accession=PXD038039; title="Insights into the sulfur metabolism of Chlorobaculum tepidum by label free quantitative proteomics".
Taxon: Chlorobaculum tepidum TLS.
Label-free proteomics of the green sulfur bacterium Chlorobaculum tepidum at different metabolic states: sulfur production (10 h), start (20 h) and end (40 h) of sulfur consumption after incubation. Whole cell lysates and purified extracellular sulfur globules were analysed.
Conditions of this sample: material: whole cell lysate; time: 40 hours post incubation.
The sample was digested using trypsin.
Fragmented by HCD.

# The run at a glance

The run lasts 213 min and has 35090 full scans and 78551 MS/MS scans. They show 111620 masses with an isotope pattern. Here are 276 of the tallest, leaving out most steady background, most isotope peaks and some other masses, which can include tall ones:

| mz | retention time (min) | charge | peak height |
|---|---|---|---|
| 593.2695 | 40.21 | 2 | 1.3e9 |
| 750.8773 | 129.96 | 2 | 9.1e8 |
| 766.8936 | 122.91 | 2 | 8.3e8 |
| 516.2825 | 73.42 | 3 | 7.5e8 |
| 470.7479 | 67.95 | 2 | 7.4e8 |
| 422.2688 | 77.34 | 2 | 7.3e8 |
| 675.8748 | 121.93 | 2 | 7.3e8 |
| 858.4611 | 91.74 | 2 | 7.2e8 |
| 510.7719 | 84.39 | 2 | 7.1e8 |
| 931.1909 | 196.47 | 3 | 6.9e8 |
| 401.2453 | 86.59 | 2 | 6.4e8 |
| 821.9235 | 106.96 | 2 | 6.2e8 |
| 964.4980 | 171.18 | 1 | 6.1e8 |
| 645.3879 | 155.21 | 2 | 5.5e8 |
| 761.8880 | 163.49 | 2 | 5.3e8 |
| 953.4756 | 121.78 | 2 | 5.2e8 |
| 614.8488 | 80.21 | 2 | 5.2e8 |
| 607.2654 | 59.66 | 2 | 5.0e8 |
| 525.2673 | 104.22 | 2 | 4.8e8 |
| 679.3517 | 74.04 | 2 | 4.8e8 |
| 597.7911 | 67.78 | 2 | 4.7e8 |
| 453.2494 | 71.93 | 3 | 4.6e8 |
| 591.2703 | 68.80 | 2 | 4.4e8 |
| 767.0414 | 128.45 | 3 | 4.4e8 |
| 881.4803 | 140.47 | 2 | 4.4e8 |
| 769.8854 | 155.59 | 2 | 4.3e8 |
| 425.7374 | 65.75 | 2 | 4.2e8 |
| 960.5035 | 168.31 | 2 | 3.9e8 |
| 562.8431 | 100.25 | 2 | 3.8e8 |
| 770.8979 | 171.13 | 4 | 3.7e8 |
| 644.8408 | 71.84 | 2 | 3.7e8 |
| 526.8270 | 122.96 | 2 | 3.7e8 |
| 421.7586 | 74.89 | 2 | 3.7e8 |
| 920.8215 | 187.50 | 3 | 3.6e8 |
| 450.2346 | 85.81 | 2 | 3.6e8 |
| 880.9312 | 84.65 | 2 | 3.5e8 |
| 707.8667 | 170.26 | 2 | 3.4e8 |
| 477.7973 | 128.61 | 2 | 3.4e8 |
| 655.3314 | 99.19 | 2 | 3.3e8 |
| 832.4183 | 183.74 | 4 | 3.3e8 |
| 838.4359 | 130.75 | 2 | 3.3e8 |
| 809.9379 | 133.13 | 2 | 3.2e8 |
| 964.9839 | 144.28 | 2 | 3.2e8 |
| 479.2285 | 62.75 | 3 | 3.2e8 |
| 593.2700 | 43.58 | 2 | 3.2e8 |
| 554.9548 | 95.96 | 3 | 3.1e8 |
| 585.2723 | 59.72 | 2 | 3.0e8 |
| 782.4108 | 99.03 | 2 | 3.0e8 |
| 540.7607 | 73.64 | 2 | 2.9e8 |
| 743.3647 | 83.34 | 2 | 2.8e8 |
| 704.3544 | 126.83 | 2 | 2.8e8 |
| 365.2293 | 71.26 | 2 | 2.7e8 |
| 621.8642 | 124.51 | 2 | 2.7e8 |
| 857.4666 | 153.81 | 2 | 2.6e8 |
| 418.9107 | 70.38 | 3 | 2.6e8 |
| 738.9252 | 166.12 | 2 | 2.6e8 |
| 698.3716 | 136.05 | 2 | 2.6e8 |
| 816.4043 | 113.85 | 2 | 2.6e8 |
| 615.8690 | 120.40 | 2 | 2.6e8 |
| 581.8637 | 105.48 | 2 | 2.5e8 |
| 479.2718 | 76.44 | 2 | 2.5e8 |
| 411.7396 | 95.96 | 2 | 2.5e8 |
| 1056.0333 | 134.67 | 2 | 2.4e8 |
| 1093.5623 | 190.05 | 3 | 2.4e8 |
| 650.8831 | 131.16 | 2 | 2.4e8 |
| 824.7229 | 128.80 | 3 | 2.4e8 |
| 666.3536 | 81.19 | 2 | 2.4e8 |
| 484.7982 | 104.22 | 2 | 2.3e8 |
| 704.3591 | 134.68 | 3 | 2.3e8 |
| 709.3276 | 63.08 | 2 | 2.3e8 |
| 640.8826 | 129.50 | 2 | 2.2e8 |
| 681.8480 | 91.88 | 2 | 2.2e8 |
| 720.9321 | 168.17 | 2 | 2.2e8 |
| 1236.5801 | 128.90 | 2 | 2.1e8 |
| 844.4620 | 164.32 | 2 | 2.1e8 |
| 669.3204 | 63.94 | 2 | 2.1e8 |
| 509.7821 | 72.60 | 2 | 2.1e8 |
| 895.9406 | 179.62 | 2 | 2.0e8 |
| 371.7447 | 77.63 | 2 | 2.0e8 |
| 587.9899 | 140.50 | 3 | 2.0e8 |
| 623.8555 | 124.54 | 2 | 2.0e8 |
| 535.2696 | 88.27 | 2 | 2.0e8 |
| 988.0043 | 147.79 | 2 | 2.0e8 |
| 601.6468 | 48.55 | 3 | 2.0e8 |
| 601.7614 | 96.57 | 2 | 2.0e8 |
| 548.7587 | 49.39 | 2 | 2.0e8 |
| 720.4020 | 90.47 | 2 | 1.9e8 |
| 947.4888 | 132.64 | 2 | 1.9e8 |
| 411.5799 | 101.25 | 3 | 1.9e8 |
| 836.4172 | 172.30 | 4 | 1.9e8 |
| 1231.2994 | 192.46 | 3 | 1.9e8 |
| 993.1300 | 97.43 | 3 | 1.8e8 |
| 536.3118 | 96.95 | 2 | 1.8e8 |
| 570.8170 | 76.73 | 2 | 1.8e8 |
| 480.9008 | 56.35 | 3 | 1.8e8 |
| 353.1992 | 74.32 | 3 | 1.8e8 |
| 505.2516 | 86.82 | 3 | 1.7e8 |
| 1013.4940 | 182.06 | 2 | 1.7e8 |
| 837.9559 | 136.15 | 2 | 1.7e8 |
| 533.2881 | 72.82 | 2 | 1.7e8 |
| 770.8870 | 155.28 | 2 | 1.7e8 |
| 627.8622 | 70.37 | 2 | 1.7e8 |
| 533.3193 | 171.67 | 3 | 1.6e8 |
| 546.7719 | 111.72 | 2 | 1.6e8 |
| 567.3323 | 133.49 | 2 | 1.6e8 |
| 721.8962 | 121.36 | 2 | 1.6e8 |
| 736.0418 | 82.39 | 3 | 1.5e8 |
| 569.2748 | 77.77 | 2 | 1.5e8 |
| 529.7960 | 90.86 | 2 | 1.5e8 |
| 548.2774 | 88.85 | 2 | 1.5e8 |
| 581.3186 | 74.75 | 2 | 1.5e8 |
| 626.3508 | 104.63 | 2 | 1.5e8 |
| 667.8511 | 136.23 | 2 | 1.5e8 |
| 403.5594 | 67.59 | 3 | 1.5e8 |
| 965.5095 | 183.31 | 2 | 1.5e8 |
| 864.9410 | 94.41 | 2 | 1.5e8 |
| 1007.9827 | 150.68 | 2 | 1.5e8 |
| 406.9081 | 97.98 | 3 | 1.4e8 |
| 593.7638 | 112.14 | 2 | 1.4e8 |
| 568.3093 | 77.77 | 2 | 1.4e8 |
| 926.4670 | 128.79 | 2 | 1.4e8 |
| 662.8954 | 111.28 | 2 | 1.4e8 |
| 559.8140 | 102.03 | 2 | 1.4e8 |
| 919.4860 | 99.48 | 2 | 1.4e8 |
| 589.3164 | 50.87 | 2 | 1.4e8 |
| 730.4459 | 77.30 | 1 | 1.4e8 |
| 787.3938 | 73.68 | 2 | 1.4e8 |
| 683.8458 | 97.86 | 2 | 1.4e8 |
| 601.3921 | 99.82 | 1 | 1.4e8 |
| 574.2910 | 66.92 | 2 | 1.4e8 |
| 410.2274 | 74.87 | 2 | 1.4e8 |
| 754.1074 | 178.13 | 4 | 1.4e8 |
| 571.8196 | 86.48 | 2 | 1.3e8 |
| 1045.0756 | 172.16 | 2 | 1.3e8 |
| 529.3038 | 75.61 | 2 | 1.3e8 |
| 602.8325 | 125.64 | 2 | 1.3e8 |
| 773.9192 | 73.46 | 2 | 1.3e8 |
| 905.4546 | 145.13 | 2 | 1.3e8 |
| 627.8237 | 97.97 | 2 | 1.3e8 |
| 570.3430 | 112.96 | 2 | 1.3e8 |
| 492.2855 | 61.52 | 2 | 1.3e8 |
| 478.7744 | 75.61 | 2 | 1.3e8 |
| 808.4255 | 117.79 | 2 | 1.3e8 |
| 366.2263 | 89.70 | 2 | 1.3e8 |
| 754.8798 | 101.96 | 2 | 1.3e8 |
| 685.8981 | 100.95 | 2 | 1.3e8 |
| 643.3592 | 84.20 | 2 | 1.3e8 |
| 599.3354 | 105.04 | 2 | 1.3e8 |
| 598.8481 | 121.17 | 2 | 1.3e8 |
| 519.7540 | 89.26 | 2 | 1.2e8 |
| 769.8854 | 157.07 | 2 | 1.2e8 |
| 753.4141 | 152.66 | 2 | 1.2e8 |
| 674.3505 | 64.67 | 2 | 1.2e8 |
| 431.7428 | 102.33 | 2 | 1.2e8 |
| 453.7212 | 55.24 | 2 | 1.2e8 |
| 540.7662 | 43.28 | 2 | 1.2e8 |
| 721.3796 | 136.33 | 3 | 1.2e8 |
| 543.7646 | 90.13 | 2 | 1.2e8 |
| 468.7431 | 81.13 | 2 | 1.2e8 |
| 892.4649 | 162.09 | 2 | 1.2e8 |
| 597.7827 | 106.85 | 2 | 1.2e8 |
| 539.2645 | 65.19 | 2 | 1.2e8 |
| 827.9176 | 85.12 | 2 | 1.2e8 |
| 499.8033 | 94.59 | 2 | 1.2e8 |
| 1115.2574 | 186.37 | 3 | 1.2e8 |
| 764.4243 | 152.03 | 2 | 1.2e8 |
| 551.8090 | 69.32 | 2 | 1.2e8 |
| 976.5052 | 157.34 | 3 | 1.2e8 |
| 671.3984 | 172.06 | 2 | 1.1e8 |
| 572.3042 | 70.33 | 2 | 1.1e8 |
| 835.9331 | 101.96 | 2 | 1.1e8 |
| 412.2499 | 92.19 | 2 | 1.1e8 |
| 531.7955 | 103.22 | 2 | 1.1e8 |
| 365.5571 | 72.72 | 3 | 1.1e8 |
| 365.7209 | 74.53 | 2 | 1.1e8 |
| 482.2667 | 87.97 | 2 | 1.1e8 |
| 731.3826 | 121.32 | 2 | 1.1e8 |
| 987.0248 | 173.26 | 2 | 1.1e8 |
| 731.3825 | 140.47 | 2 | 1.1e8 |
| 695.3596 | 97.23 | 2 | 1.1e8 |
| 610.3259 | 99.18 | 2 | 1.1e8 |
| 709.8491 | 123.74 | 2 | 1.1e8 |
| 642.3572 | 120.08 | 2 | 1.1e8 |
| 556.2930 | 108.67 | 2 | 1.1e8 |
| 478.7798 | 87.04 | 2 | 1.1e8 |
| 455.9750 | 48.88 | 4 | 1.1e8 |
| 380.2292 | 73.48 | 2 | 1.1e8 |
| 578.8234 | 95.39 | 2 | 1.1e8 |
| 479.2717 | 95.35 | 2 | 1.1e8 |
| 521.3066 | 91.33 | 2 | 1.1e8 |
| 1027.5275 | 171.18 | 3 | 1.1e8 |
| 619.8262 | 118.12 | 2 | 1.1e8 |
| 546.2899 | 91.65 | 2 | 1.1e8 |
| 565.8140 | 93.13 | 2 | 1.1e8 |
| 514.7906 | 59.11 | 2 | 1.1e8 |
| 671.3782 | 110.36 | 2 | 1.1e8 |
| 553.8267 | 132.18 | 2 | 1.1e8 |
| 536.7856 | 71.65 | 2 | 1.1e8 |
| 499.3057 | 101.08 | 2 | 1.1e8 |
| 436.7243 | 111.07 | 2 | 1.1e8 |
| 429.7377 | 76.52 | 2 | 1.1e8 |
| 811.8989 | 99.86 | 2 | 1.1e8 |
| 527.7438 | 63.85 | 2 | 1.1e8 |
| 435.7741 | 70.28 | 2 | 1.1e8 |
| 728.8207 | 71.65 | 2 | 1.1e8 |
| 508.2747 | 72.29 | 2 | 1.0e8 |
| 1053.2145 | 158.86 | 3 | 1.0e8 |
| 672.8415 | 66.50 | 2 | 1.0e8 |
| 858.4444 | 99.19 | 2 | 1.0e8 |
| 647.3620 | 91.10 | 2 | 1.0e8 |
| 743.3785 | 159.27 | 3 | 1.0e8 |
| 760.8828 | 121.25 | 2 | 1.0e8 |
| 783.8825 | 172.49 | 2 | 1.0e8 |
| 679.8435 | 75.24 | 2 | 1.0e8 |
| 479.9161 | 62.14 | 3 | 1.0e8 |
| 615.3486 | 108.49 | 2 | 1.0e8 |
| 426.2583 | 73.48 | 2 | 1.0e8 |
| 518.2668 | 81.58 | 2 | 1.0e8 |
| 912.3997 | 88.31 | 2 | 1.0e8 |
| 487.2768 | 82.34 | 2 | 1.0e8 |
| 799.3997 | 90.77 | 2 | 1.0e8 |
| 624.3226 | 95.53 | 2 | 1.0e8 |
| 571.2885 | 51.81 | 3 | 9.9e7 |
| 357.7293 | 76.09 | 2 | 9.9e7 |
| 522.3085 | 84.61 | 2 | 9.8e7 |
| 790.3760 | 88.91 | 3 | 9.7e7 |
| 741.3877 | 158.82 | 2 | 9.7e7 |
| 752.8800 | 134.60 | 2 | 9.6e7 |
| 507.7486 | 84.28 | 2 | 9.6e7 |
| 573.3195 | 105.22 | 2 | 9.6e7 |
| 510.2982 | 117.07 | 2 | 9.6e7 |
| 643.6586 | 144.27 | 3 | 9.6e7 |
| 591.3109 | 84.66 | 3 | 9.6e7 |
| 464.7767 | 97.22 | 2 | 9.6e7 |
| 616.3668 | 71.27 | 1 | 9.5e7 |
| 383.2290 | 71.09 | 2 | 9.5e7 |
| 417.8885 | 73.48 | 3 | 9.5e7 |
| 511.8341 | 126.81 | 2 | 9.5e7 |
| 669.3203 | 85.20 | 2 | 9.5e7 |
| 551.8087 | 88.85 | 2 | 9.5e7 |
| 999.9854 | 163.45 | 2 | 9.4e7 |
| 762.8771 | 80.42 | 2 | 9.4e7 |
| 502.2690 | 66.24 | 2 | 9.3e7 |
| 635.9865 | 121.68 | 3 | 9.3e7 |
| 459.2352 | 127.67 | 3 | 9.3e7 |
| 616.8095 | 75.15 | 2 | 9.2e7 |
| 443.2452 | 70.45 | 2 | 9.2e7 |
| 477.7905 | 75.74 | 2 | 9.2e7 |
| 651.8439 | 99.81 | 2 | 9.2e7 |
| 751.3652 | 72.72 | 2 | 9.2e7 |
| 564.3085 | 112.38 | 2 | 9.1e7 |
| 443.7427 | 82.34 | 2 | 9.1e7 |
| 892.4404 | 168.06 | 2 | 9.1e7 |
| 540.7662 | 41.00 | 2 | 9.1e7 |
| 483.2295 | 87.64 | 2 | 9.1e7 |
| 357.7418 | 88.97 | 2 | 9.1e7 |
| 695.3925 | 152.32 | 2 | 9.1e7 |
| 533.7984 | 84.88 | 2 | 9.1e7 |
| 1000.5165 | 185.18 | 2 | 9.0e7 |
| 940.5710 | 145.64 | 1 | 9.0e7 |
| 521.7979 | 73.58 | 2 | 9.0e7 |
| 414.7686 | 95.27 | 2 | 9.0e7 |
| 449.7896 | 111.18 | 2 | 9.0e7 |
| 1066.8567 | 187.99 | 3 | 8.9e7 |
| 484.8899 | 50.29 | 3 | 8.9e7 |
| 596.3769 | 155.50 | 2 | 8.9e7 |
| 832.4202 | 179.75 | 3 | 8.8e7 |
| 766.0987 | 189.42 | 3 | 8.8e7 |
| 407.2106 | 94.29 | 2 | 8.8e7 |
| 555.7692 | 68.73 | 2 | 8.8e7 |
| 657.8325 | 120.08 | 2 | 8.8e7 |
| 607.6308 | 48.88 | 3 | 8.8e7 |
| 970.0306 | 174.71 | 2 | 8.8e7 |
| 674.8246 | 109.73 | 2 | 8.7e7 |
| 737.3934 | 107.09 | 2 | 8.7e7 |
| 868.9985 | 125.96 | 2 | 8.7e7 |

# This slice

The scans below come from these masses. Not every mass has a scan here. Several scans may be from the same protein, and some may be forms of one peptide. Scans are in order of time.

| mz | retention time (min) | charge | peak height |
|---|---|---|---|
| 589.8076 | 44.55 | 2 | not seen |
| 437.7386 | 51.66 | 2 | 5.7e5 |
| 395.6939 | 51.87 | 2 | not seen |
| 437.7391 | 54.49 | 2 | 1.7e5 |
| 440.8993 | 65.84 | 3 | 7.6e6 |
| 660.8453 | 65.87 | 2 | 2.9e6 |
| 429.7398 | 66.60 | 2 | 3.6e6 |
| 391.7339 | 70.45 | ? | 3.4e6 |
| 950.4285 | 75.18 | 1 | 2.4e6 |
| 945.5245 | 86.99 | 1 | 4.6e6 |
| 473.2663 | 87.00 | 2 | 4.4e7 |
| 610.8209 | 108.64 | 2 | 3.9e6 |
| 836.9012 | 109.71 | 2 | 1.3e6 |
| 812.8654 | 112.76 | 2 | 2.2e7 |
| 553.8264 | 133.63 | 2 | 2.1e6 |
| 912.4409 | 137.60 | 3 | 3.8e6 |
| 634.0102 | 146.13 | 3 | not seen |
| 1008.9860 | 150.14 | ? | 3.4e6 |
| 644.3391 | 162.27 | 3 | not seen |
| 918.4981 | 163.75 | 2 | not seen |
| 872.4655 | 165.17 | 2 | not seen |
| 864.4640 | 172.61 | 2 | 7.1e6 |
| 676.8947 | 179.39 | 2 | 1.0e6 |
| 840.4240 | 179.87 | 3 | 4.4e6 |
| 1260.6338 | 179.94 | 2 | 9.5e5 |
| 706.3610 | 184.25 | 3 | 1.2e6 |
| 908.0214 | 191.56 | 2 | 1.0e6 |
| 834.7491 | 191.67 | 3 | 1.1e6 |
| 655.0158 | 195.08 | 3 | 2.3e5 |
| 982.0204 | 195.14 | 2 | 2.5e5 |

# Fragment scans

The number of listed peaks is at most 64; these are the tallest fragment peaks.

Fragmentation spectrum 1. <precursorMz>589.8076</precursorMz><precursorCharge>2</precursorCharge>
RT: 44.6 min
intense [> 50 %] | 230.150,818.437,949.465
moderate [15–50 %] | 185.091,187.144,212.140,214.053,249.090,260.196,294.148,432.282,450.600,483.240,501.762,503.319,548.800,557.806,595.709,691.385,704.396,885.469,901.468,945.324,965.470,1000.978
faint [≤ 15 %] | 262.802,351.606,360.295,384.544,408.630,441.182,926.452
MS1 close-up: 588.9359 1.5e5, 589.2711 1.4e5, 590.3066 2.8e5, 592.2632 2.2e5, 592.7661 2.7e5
Putative peptide: TKEEINAVM[Oxidation]K, probability 0.45; something unlisted, probability 0.55
Marked peaks: b2-H2O 212.140 | b2 230.150 | y2 294.148 | precursor-CH4SO 2+ 557.806 | y6 691.385 | b8 885.469 | y8 949.465

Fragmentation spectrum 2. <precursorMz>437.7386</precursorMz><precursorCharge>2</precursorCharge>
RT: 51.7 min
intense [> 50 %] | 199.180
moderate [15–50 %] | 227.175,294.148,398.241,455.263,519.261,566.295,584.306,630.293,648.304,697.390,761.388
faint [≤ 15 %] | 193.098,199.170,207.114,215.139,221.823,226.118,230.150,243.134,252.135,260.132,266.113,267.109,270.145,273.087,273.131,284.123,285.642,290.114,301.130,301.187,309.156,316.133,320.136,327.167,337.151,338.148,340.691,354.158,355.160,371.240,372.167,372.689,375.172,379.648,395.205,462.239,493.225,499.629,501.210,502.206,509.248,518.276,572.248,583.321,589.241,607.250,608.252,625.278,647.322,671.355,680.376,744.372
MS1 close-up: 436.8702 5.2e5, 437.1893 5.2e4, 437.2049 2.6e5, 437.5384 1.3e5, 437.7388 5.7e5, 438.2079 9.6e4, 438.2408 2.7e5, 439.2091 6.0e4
Putative peptide: ILEGPAM[Oxidation]K, probability 0.99
Marked peaks: a2 199.180 | internal GPA 226.118 | b2 227.175 | y2-CH4SO 230.150 | y5 2+ 260.132 | internal EGP-H2O 266.113 | internal EGP 284.123 | y2 294.148 | y3-CH4SO 301.187 | internal PAM[Oxidation] 316.133 | internal EGPA 355.160 | y4-CH4SO 398.241 | y5-CH4SO 455.263 | y4 462.239 | y5 519.261 | y6-CH4SO 584.306 | y6-H2O 630.293 | y6 648.304 | y7-CH4SO 697.390 | y7 761.388
Probable second peptide in the scan: AYHEALDNGYR (3+), giving b3 372.167 | y3 395.205 | b4 501.210 | y4 509.248 | b5 572.248

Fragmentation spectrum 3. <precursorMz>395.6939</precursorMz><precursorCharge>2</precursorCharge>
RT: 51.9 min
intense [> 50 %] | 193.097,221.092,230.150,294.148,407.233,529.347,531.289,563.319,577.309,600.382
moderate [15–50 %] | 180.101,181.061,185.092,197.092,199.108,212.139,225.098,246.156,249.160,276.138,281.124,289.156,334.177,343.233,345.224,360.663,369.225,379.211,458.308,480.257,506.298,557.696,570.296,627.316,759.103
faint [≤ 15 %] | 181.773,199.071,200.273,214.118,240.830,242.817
Putative peptide: none found

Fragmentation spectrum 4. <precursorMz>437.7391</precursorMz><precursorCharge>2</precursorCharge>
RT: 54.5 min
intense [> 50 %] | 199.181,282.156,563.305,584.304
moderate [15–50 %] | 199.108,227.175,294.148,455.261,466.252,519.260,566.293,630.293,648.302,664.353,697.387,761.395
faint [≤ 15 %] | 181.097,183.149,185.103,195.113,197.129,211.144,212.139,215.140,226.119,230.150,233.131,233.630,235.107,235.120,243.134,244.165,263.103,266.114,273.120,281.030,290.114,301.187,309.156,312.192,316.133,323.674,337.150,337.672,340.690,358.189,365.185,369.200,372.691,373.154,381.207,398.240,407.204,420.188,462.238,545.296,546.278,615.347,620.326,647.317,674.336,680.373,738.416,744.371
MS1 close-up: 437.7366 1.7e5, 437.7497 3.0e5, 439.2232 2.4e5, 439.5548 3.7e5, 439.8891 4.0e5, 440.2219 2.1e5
The same precursor as scan 2, but 3 min later. Recurring here: that scan's b2, y2, y4, y5 and y6.
Putative peptide: ILEGPAM[Oxidation]K, probability 0.99
Marked peaks: a2 199.181 | internal GPA 226.119 | b2 227.175 | y2-CH4SO 230.150 | y2 294.148 | y3-CH4SO 301.187 | internal PAM[Oxidation] 316.133 | y3 365.185 | internal GPAM[Oxidation] 373.154 | y4-CH4SO 398.240 | y5-CH4SO 455.261 | y4 462.238 | y5 519.260 | y6-CH4SO 584.304 | y6-H2O 630.293 | y6 648.302 | y7-CH4SO 697.387

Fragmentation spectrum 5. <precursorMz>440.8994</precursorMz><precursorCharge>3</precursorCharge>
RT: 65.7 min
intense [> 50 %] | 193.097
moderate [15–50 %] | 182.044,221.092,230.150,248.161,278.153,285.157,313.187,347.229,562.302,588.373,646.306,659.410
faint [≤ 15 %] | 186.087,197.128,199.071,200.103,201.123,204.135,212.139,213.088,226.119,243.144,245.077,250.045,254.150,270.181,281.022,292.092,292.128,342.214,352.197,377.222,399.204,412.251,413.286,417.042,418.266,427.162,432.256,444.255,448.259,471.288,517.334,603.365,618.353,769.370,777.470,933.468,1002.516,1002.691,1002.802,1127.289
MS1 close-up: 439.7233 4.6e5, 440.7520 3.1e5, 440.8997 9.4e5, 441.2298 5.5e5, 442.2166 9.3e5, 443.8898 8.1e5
Putative peptide: SATKEEINAVMK, probability 0.99
Marked peaks: y2 278.153 | y3 377.222 | y4 448.259 | y5 562.302 | b6 646.306 | y8 933.468
Probable second peptide in the scan: GYAAGLVTK (2+), giving b2 221.092 | y2 248.161 | b3 292.128 | y3 347.229 | y5 517.334 | y6 588.373 | y7 659.410

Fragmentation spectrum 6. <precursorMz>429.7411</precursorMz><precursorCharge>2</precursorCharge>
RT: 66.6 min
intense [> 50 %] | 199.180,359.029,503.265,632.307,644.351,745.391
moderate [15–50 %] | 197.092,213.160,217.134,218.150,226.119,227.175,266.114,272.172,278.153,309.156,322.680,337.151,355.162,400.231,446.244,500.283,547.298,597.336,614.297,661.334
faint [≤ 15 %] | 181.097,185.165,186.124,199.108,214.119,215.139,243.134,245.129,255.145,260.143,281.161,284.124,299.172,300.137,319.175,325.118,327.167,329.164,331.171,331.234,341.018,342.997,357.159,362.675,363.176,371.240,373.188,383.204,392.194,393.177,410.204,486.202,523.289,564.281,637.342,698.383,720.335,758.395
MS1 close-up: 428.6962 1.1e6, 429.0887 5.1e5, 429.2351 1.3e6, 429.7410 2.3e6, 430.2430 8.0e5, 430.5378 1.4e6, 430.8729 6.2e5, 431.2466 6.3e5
Relative to scan 2, this peptide measures about 16.00 Da lighter. The peaks in common include that scan's b2. Shifted by that mass: scan 2's y2 to 278.153, y4 to 446.244, y5 to 503.265, y6 to 632.307, y7 to 745.391.
Putative peptide: ILEGPAMK, probability 0.99
Marked peaks: a2 199.180 | internal GPA 226.119 | b2 227.175 | y2-H2O 260.143 | internal EGP-H2O 266.114 | y2 278.153 | internal EGP 284.124 | internal PAM 300.137 | internal EGPA 355.162 | internal GPAM 357.159 | y4 446.244 | y5 503.265 | y6-H2O 614.297 | y6 632.307 | y7 745.391
Probable second peptide in the scan: VNPFQPR (2+), giving b2 214.119 | y2 272.172 | y3 400.231 | y4 547.298 | y5 644.351 | y6 758.395

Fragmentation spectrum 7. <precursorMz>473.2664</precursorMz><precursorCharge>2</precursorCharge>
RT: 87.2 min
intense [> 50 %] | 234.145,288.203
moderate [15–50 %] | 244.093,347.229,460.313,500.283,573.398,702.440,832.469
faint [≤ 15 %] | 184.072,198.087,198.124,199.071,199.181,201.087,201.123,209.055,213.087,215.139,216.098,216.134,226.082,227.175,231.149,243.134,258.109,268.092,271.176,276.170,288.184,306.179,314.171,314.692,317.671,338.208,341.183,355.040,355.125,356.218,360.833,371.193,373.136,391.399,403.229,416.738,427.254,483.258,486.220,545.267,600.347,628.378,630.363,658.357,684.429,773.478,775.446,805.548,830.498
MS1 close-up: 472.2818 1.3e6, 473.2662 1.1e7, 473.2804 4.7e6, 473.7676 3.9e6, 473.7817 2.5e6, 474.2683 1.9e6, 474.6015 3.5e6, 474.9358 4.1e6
Putative peptide: DGAELLISK, probability 0.99
Marked peaks: a3 216.098 | y2-H2O 216.134 | b3-H2O 226.082 | y2 234.145 | b3 244.093 | internal GAE 258.109 | internal AEL 314.171 | internal ELL-H2O 338.208 | y3 347.229 | b4-H2O 355.125 | internal ELL 356.218 | internal GAEL 371.193 | b4 373.136 | internal AELL 427.254 | y4 460.313 | b5 486.220 | y5 573.398 | y6-H2O 684.429 | y6 702.440 | y7 773.478 | y8 830.498
Probable second peptide in the scan: LGFKPDLR (2+), giving y2 288.203 | y3 403.229 | y4 500.283 | y5 628.378 | b6 658.357 | y6 775.446 | y7 832.469

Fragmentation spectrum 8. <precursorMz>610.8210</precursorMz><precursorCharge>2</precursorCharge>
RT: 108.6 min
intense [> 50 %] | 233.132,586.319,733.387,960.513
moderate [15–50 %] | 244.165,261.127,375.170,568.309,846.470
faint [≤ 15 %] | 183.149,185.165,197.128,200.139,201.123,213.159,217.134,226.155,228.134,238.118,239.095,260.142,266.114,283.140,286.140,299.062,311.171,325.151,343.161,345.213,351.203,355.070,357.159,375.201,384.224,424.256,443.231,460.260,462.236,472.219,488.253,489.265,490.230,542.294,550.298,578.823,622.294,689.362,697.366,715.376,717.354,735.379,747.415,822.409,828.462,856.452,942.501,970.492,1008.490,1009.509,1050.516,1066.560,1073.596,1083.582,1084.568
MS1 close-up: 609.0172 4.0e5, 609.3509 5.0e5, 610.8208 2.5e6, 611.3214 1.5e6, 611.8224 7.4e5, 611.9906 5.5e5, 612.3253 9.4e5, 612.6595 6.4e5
Putative peptide: M[Oxidation]AKILEGPAM[Oxidation]K, probability 0.90
Marked peaks: b4-NH3 443.231 | b4 460.260 | y4 462.236 | precursor-CH4SO 2+ 578.823 | a8 828.462 | b8 856.452 | y10 1073.596

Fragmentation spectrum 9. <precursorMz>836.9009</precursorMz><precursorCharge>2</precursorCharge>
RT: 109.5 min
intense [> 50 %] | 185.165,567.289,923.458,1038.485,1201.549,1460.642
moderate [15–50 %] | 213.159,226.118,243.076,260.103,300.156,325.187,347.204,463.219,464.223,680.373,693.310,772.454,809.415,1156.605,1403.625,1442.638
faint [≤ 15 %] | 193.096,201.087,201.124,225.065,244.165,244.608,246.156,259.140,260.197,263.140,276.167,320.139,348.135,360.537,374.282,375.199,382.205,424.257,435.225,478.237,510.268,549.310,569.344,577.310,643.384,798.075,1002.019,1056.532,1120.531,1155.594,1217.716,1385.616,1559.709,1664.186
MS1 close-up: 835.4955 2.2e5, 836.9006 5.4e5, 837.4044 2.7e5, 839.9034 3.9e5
Putative peptide: IVGW[Oxidation]YDNELGYATR, probability 0.90
Marked peaks: a2 185.165 | b2 213.159 | y2-NH3 259.140 | internal GW[Oxidation] 260.103 | y2 276.167 | internal ELG 300.156 | y3 347.204 | internal ELGY 463.219 | y4 510.268 | y5 567.289 | y6 680.373 | y11-H2O 2+ 693.310 | y7 809.415 | y8 923.458 | y9 1038.485 | y10 1201.549 | y11-H2O 1385.616 | y11 1403.625 | y12-H2O 1442.638 | y12 1460.642 | y13 1559.709

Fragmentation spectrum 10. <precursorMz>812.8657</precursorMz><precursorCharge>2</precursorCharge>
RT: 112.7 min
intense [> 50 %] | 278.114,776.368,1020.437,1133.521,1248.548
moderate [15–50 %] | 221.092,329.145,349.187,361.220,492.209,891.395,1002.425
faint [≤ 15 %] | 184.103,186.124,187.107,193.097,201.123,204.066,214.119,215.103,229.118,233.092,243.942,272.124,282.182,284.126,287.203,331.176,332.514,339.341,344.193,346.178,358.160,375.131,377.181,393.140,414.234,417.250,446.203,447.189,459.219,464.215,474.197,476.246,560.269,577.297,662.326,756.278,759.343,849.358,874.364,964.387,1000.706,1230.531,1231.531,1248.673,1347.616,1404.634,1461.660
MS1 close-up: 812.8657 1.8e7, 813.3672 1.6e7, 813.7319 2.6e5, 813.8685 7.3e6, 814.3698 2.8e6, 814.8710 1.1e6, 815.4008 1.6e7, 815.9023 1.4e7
Putative peptide: YGGVDIEDNWDSVR, probability 0.99
Marked peaks: internal SV 187.107 | a2 193.097 | internal DI-CO 201.123 | internal GGV 214.119 | internal VD 215.103 | b2 221.092 | internal DI 229.118 | internal GVD 272.124 | b3 278.114 | internal GGVD 329.145 | y3-NH3 344.193 | a4 349.187 | internal DIE 358.160 | y3 361.220 | b4 377.181 | y7 2+ 446.203 | y4-NH3 459.219 | a5 464.215 | b5-H2O 474.197 | y4 476.246 | b5 492.209 | y5 662.326 | y6-NH3 759.343 | y6 776.368 | b8 849.358 | y7-NH3 874.364 | y7 891.395 | y8-H2O 1002.425 | y8 1020.437 | y9 1133.521 | y10-H2O 1230.531 | y10-NH3 1231.531 | y10 1248.548 | y11 1347.616 | y12 1404.634 | y13 1461.660

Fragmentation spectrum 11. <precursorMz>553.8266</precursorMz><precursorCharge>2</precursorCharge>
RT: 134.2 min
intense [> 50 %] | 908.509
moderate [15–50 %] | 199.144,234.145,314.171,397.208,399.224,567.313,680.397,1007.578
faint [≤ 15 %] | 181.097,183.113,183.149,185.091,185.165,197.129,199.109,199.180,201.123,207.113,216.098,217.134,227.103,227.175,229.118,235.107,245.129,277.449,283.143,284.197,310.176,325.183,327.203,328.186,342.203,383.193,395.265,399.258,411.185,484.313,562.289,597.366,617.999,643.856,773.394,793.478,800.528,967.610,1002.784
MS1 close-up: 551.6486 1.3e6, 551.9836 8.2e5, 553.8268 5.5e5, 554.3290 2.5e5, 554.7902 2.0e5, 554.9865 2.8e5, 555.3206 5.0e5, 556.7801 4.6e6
Putative peptide: VVDLLGIYSK, probability 0.99
Marked peaks: b2 199.144 | internal LL-CO 199.180 | internal DL-CO 201.123 | internal LL 227.175 | internal DL 229.118 | y2 234.145 | internal LLG 284.197 | b3 314.171 | internal VDL 328.186 | internal DLL 342.203 | y3 397.208 | internal DLLG 399.224 | y5 567.313 | b6 597.366 | y6 680.397 | y7 793.478 | y8 908.509 | y9 1007.578

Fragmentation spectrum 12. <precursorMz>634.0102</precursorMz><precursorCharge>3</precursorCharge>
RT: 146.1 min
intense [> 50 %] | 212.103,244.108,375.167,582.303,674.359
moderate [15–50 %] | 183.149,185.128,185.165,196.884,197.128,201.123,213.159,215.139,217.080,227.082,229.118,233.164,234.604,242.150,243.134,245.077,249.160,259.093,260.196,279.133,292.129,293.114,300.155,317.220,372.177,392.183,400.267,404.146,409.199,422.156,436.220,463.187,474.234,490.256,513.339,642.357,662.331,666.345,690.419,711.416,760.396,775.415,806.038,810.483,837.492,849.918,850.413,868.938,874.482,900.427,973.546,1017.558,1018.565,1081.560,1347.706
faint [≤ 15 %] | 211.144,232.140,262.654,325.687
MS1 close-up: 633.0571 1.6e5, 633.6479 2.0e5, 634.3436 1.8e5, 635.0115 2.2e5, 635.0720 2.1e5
Putative peptide: WGIPVPNYVVIM[Oxidation]DPKR, probability 0.90
Marked peaks: b2 244.108 | internal PNY 375.167 | y3 400.267 | internal VPNY 474.234 | y11-CH4SO 2+ 642.357 | y5 662.331 | y11 2+ 674.359 | y6-CH4SO 711.416 | y6 775.415 | y7-CH4SO 810.483 | y7 874.482 | y8 973.546 | y11 1347.706

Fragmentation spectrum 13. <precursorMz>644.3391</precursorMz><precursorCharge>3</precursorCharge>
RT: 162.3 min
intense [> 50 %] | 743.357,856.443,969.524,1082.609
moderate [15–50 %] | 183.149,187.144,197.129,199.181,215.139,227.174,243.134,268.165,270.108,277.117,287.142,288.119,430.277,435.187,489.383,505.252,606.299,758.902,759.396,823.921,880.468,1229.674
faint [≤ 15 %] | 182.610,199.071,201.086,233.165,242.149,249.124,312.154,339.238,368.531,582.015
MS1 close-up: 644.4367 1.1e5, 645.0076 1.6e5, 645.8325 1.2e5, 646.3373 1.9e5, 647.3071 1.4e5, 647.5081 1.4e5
Putative peptide: ATIESAEFLLLHTGWSR, probability 0.99
Marked peaks: internal TI-CO 187.144 | internal TI-H2O 197.129 | internal LL-CO 199.181 | internal AE 201.086 | internal TI 215.139 | internal LL 227.174 | internal IE 243.134 | internal EF-CO 249.124 | b3-H2O 268.165 | internal ESA-H2O 270.108 | internal EF 277.117 | internal ESA 288.119 | internal SAEF 435.187 | y4 505.252 | y5 606.299 | y6 743.357 | y13 2+ 758.902 | y7 856.443 | y8 969.524 | y9 1082.609 | y10 1229.674

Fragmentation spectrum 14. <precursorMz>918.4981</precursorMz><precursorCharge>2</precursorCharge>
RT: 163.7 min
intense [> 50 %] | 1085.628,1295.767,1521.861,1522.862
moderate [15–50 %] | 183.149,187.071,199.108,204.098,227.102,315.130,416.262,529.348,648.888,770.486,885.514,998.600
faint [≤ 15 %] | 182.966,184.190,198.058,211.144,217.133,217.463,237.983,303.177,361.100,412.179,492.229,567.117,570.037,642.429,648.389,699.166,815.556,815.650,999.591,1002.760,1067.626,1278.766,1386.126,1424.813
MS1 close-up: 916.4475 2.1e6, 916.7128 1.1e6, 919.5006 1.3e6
Putative peptide: DAQPEPLSLDQLLLQR, probability 0.99
Marked peaks: internal PL-CO 183.149 | b2 187.071 | internal PE-CO 199.108 | internal PL 211.144 | internal PE 227.102 | y2 303.177 | b3 315.130 | b4 412.179 | y3 416.262 | y4 529.348 | y5 642.429 | y11 2+ 648.389 | y6 770.486 | y7 885.514 | y8 998.600 | y9-H2O 1067.626 | y9 1085.628 | y11 1295.767 | y12 1424.813 | y13 1521.861 | y13 iso1 1522.862

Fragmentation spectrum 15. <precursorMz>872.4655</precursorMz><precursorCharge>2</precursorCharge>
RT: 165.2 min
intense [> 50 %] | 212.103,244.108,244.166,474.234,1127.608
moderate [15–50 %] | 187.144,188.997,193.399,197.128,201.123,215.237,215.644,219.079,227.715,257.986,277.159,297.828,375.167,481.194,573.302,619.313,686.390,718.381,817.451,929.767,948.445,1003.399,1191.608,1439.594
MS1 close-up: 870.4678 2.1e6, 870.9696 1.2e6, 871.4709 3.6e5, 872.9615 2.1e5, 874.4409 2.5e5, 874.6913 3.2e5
Against scan 12, the neutral mass is about 156.09 Da lighter. Recurring here: that scan's b2. Moved by the same mass: that scan's y6 to 619.313 (y5 here), y7 to 718.381 (y6 here), y8 to 817.451 (y7 here), y11 to 1191.608 (y10 here).
Putative peptide: WGIPVPNYVVIM[Oxidation]DPK, probability 0.90
Marked peaks: b2 244.108 | y2 244.166 | internal PNY 375.167 | internal VPNY 474.234 | internal PNYVV 573.302 | y5 619.313 | internal PNYVVI 686.390 | y6 718.381 | y7 817.451 | y10-CH4SO 1127.608 | y10 1191.608

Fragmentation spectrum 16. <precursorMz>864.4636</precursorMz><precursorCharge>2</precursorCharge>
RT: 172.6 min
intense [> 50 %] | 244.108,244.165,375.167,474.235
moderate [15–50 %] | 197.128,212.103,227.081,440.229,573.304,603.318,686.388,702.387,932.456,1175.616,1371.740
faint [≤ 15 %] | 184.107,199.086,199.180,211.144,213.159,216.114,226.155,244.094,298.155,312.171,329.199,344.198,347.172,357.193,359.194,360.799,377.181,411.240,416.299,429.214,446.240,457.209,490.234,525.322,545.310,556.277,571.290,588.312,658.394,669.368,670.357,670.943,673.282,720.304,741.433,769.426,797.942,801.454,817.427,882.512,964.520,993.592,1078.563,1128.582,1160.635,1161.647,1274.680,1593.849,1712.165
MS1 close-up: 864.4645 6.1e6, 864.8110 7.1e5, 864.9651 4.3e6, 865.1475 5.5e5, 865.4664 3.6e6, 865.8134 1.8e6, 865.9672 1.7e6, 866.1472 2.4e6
Compared with scan 15, the neutral mass is about 16.00 Da lighter. Shared peaks include scan 15's b2 and y2. Moved by the same mass: scan 15's y5 to 603.318, y6 to 702.387, y7 to 801.454, y10 to 1175.616.
Putative peptide: WGIPVPNYVVIMDPK, probability 0.99
Marked peaks: a2 216.114 | y2-H2O 226.155 | b2 244.108 | y2 244.165 | a3 329.199 | b3 357.193 | y3 359.194 | internal PNY 375.167 | internal NYV 377.181 | internal IMDP 457.209 | internal VPNY 474.235 | y4 490.234 | internal PVPNY 571.290 | internal PNYVV 573.304 | y10 2+ 588.312 | y5 603.318 | internal PVPNYV 670.357 | internal PNYVVI 686.388 | y6 702.387 | y7 801.454 | y8 964.520 | y9 1078.563 | y10 1175.616 | y11 1274.680 | y12 1371.740

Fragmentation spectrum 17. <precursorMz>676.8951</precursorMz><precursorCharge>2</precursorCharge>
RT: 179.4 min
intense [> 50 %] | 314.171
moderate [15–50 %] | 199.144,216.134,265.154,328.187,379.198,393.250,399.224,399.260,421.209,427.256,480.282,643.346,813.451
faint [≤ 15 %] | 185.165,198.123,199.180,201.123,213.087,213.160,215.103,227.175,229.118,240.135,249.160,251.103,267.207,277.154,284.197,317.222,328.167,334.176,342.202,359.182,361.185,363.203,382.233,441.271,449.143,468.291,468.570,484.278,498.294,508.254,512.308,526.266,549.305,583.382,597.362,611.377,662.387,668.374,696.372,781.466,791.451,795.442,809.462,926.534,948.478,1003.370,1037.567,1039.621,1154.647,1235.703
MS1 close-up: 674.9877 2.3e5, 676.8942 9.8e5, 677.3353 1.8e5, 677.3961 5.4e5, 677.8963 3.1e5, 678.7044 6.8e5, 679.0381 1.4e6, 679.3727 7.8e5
Compared with scan 11, this peptide measures about 246.14 Da heavier. Shared peaks include scan 11's b2, b3 and b6. Shifted by that mass: that scan's y2 to 480.282 (y4 here), y3 to 643.346 (y5 here), y5 to 813.451 (y7 here), y6 to 926.534 (y8 here), y7 to 1039.621 (y9 here).
Putative peptide: VVDLLGIYSKFV, probability 0.99
Marked peaks: internal SK-H2O 198.123 | b2 199.144 | internal LL-CO 199.180 | internal DL-CO 201.123 | internal VD 215.103 | internal SK 216.134 | internal LL 227.175 | internal DL 229.118 | internal IY-CO 249.160 | internal YS 251.103 | y2 265.154 | internal IY 277.154 | internal LLG 284.197 | b3 314.171 | internal VDL 328.187 | internal GIY 334.176 | internal DLL 342.202 | internal YSK-H2O 361.185 | internal SKF 363.203 | internal YSK 379.198 | y3 393.250 | internal DLLG 399.224 | a4 399.260 | internal GIYS 421.209 | b4 427.256 | internal VDLL 441.271 | y4 480.282 | internal YSKF 526.266 | b6 597.362 | y5 643.346 | y7-H2O 795.442 | y7 813.451 | y8 926.534 | y9 1039.621 | y10 1154.647 | b11 1235.703

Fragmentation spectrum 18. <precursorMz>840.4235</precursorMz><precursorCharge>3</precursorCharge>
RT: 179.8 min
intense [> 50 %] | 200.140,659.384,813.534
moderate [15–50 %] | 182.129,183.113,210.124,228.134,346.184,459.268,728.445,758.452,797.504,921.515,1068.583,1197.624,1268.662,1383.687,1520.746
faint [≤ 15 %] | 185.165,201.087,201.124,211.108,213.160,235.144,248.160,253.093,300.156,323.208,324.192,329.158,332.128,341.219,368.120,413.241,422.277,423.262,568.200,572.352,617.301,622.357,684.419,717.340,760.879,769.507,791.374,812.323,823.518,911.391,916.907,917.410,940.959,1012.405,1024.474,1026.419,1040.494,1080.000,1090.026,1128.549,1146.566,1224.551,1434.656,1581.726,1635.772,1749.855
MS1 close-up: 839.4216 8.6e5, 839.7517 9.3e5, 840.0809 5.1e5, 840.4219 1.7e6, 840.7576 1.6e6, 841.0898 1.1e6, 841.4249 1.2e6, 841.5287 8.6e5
Putative peptide: QVIVAEMLDHDAEFYVSIIGNR, probability 0.99
Marked peaks: internal SI-H2O 183.113 | internal VI-CO 185.165 | a2 200.140 | internal AE 201.087 | internal SI 201.124 | b2-H2O 210.124 | b2-NH3 211.108 | internal VI 213.160 | b2 228.134 | internal DH 253.093 | internal VAE 300.156 | b3-H2O 323.208 | b3-NH3 324.192 | y3-NH3 329.158 | internal AEM 332.128 | b3 341.219 | y3 346.184 | internal DHD 368.120 | internal IVAE 413.241 | b4-H2O 422.277 | b4-NH3 423.262 | y4 459.268 | y5 572.352 | b11-H2O 2+ 617.301 | b6-H2O 622.357 | y6 659.384 | b13-H2O 2+ 717.340 | y7 758.452 | y13 2+ 760.879 | y8 921.515 | y18 2+ 1040.494 | y9 1068.583 | y19 2+ 1090.026 | y20 2+ 1146.566 | y10 1197.624 | y11 1268.662 | y12 1383.687 | b13-NH3 1434.656 | y13 1520.746 | b14-NH3 1581.726 | y14 1635.772

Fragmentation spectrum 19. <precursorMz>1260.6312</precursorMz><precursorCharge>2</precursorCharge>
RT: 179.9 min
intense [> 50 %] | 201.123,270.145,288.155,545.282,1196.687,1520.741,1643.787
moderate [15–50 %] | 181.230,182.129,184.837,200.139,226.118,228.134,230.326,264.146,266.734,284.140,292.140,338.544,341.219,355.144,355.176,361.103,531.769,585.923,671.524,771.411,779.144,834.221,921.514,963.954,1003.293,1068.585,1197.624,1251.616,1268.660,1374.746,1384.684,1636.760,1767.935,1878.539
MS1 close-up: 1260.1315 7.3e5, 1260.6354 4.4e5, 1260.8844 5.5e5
Putative peptide: QVIVAEMLDHDAEFYVSIIGNR as its M+1 isotope, probability 0.90
Marked peaks: a2 200.139 | b2 228.134 | b3 341.219 | b7 771.411 | y8 921.514 | y9 1068.585 | y10 1197.624 | b11 1251.616 | y11 1268.660 | y13 1520.741

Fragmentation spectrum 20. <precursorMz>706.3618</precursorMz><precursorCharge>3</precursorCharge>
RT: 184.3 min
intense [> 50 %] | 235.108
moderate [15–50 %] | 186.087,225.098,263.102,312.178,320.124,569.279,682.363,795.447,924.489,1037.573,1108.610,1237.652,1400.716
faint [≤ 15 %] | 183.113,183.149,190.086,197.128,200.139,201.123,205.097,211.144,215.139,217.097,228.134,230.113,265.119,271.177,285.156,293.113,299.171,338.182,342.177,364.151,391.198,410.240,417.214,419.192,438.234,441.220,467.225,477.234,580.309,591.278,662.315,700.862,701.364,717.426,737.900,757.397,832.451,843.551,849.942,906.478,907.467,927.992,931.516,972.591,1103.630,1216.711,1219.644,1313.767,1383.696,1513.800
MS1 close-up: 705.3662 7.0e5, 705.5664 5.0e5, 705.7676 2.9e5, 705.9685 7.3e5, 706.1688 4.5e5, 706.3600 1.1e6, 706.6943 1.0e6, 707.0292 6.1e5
Putative peptide: DFGVANIYEAIELLQEHR, probability 0.99
Marked peaks: internal AN 186.087 | internal NI-CO 200.139 | internal FG 205.097 | internal NI 228.134 | a2 235.108 | b2 263.102 | internal YE-CO 265.119 | internal VAN 285.156 | internal YE 293.113 | internal ANI 299.171 | y2 312.178 | b3 320.124 | internal GVAN 342.177 | internal YEA 364.151 | a4 391.198 | b4 419.192 | y3 441.220 | internal IYEA 477.234 | y4 569.279 | y5 682.363 | y11 2+ 700.862 | y11 2+ iso1 701.364 | y12 2+ 757.397 | y6 795.447 | y14 2+ 849.942 | y7-H2O 906.478 | y7-NH3 907.467 | y7 924.489 | y16 2+ 927.992 | y8 1037.573 | y9 1108.610 | y10-H2O 1219.644 | y10 1237.652 | y11-NH3 1383.696 | y11 1400.716 | y12 1513.800

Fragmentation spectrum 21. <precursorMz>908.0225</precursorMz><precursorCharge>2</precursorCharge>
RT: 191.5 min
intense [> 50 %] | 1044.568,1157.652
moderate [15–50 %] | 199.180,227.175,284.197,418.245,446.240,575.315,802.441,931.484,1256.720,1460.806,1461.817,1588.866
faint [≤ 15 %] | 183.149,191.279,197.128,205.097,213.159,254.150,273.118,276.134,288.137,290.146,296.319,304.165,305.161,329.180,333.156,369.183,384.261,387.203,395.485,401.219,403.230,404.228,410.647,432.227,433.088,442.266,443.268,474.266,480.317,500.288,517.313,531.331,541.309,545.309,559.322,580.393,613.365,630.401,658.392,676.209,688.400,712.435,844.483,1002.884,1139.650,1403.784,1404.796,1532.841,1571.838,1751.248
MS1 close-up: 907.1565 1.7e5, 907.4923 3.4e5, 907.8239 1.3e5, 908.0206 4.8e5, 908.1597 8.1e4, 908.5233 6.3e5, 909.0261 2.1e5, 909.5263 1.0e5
Putative peptide: LLGAGFVLIENLTALDR, probability 0.99
Marked peaks: a2 199.180 | internal GF 205.097 | internal VL 213.159 | b2 227.175 | y2-NH3 273.118 | internal AGF 276.134 | b3 284.197 | y2 290.146 | internal GFV 304.165 | internal NLT 329.180 | internal GAGF 333.156 | y3 403.230 | y4 474.266 | a6 531.331 | b6-H2O 541.309 | b6 559.322 | y5 575.315 | a7 630.401 | b7 658.392 | y6 688.400 | y7 802.441 | y8 931.484 | y9 1044.568 | y10-H2O 1139.650 | y10 1157.652 | y11 1256.720 | y12 1403.784 | y12 iso1 1404.796 | y13 1460.806 | y13 iso1 1461.817 | y15-NH3 1571.838 | y15 1588.866

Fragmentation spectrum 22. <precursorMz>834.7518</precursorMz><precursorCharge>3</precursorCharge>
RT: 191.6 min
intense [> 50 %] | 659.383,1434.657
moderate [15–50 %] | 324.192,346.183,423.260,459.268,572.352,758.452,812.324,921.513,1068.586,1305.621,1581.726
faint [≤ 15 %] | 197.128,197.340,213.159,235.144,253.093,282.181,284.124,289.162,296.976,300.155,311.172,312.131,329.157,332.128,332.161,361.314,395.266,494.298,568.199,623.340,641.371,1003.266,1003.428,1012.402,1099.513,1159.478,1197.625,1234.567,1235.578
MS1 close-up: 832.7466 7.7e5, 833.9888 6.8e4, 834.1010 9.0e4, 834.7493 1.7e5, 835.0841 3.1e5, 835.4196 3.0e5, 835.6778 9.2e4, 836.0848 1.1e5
Compared with scan 18, this peptide measures about 17.02 Da lighter. Shared peaks include that scan's y3, y4, y5, y6, y7, y8, y9 and y10.
Putative peptide: [Gln->pyro-Glu]-QVIVAEMLDHDAEFYVSIIGNR, probability 0.99
Marked peaks: internal VI 213.159 | internal DH 253.093 | y2 289.162 | internal VAE 300.155 | b3 324.192 | y3-NH3 329.157 | internal AEM 332.128 | y3 346.183 | a4 395.266 | b4 423.260 | y4 459.268 | b5 494.298 | y5 572.352 | b6 623.340 | y6-H2O 641.371 | y6 659.383 | y7 758.452 | y8 921.513 | y9 1068.586 | y10 1197.625 | b11 1234.567 | b11 iso1 1235.578 | b12 1305.621 | b13 1434.657 | b14 1581.726

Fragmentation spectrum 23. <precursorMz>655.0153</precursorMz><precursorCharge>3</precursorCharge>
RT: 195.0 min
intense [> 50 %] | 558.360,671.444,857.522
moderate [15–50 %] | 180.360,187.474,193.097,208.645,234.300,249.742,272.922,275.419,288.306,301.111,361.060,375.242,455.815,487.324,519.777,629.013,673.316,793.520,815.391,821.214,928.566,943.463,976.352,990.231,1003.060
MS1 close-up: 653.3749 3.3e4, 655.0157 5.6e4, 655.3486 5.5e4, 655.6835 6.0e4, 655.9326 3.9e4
Putative peptide: GYPVFAEEAAAWLAGLGLK, probability 0.90
Marked peaks: a2 193.097 | y5 487.324 | y6 558.360 | y7 671.444 | internal PVFAEE 673.316 | y8 857.522 | y9 928.566

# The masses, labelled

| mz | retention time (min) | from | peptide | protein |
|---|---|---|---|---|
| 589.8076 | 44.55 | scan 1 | TKEEINAVM[Oxidation]K (only a guess) | gapA, if the peptide is right |
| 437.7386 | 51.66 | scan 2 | ILEGPAM[Oxidation]K | Citrate lyase, subunit1 (Q8KDG1) |
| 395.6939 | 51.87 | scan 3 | unassigned | - |
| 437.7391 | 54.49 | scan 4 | ILEGPAM[Oxidation]K | Citrate lyase, subunit1 (Q8KDG1) |
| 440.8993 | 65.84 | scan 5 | SATKEEINAVMK | gapA |
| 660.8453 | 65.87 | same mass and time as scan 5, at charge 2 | SATKEEINAVMK | gapA |
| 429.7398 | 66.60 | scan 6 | ILEGPAMK | Citrate lyase, subunit1 (Q8KDG1) |
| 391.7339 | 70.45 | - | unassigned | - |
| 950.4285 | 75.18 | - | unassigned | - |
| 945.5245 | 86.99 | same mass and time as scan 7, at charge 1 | DGAELLISK | Citrate lyase, subunit1 (Q8KDG1) |
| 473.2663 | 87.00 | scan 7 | DGAELLISK | Citrate lyase, subunit1 (Q8KDG1) |
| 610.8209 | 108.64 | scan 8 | M[Oxidation]AKILEGPAM[Oxidation]K | Citrate lyase, subunit1 (Q8KDG1) |
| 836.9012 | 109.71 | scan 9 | IVGW[Oxidation]YDNELGYATR | gapA |
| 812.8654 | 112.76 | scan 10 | YGGVDIEDNWDSVR | Citrate lyase, subunit1 (Q8KDG1) |
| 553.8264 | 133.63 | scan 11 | VVDLLGIYSK | gapA |
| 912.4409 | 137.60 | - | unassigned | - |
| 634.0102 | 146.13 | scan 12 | WGIPVPNYVVIM[Oxidation]DPKR | Citrate lyase, subunit1 (Q8KDG1) |
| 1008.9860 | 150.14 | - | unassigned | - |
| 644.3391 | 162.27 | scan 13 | ATIESAEFLLLHTGWSR | Cyclase family protein (Q8KA98) |
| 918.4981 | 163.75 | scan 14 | DAQPEPLSLDQLLLQR | Cyclase family protein (Q8KA98) |
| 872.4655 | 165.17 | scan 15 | WGIPVPNYVVIM[Oxidation]DPK | Citrate lyase, subunit1 (Q8KDG1) |
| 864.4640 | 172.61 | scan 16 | WGIPVPNYVVIMDPK | Citrate lyase, subunit1 (Q8KDG1) |
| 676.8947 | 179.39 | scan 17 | VVDLLGIYSKFV | gapA |
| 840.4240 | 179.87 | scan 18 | QVIVAEMLDHDAEFYVSIIGNR | Citrate lyase, subunit1 (Q8KDG1) |
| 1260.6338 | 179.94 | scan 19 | QVIVAEMLDHDAEFYVSIIGNR as its M+1 isotope | Citrate lyase, subunit1 (Q8KDG1) |
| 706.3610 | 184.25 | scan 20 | DFGVANIYEAIELLQEHR | alr |
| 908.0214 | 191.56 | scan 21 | LLGAGFVLIENLTALDR | Cyclase family protein (Q8KA98) |
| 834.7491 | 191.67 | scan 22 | [Gln->pyro-Glu]-QVIVAEMLDHDAEFYVSIIGNR | Citrate lyase, subunit1 (Q8KDG1) |
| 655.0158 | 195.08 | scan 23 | GYPVFAEEAAAWLAGLGLK | Cyclase family protein (Q8KA98) |
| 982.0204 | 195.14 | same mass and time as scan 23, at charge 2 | GYPVFAEEAAAWLAGLGLK | Cyclase family protein (Q8KA98) |

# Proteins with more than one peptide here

- Scans 2, 4, 6, 7, 8, 10, 12, 15, 16, 18, 19 and 22: 7 peptides of Citrate lyase, subunit1 (CT1089, Q8KDG1). These scans cover residues 1-11, 16-31 and 92-136 of its 398 residues.
- Scans 5, 9, 11 and 17: 4 peptides of Glyceraldehyde-3-phosphate dehydrogenase (gapA, Q8KCE2). These scans cover residues 252-263 and 309-334 of its 334 residues. Scan 1 may belong here too.
- Scans 13, 14, 21 and 23: 4 peptides of Cyclase family protein (CT2269, Q8KA98). These scans cover residues 83-115, 125-143 and 166-182 of its 220 residues.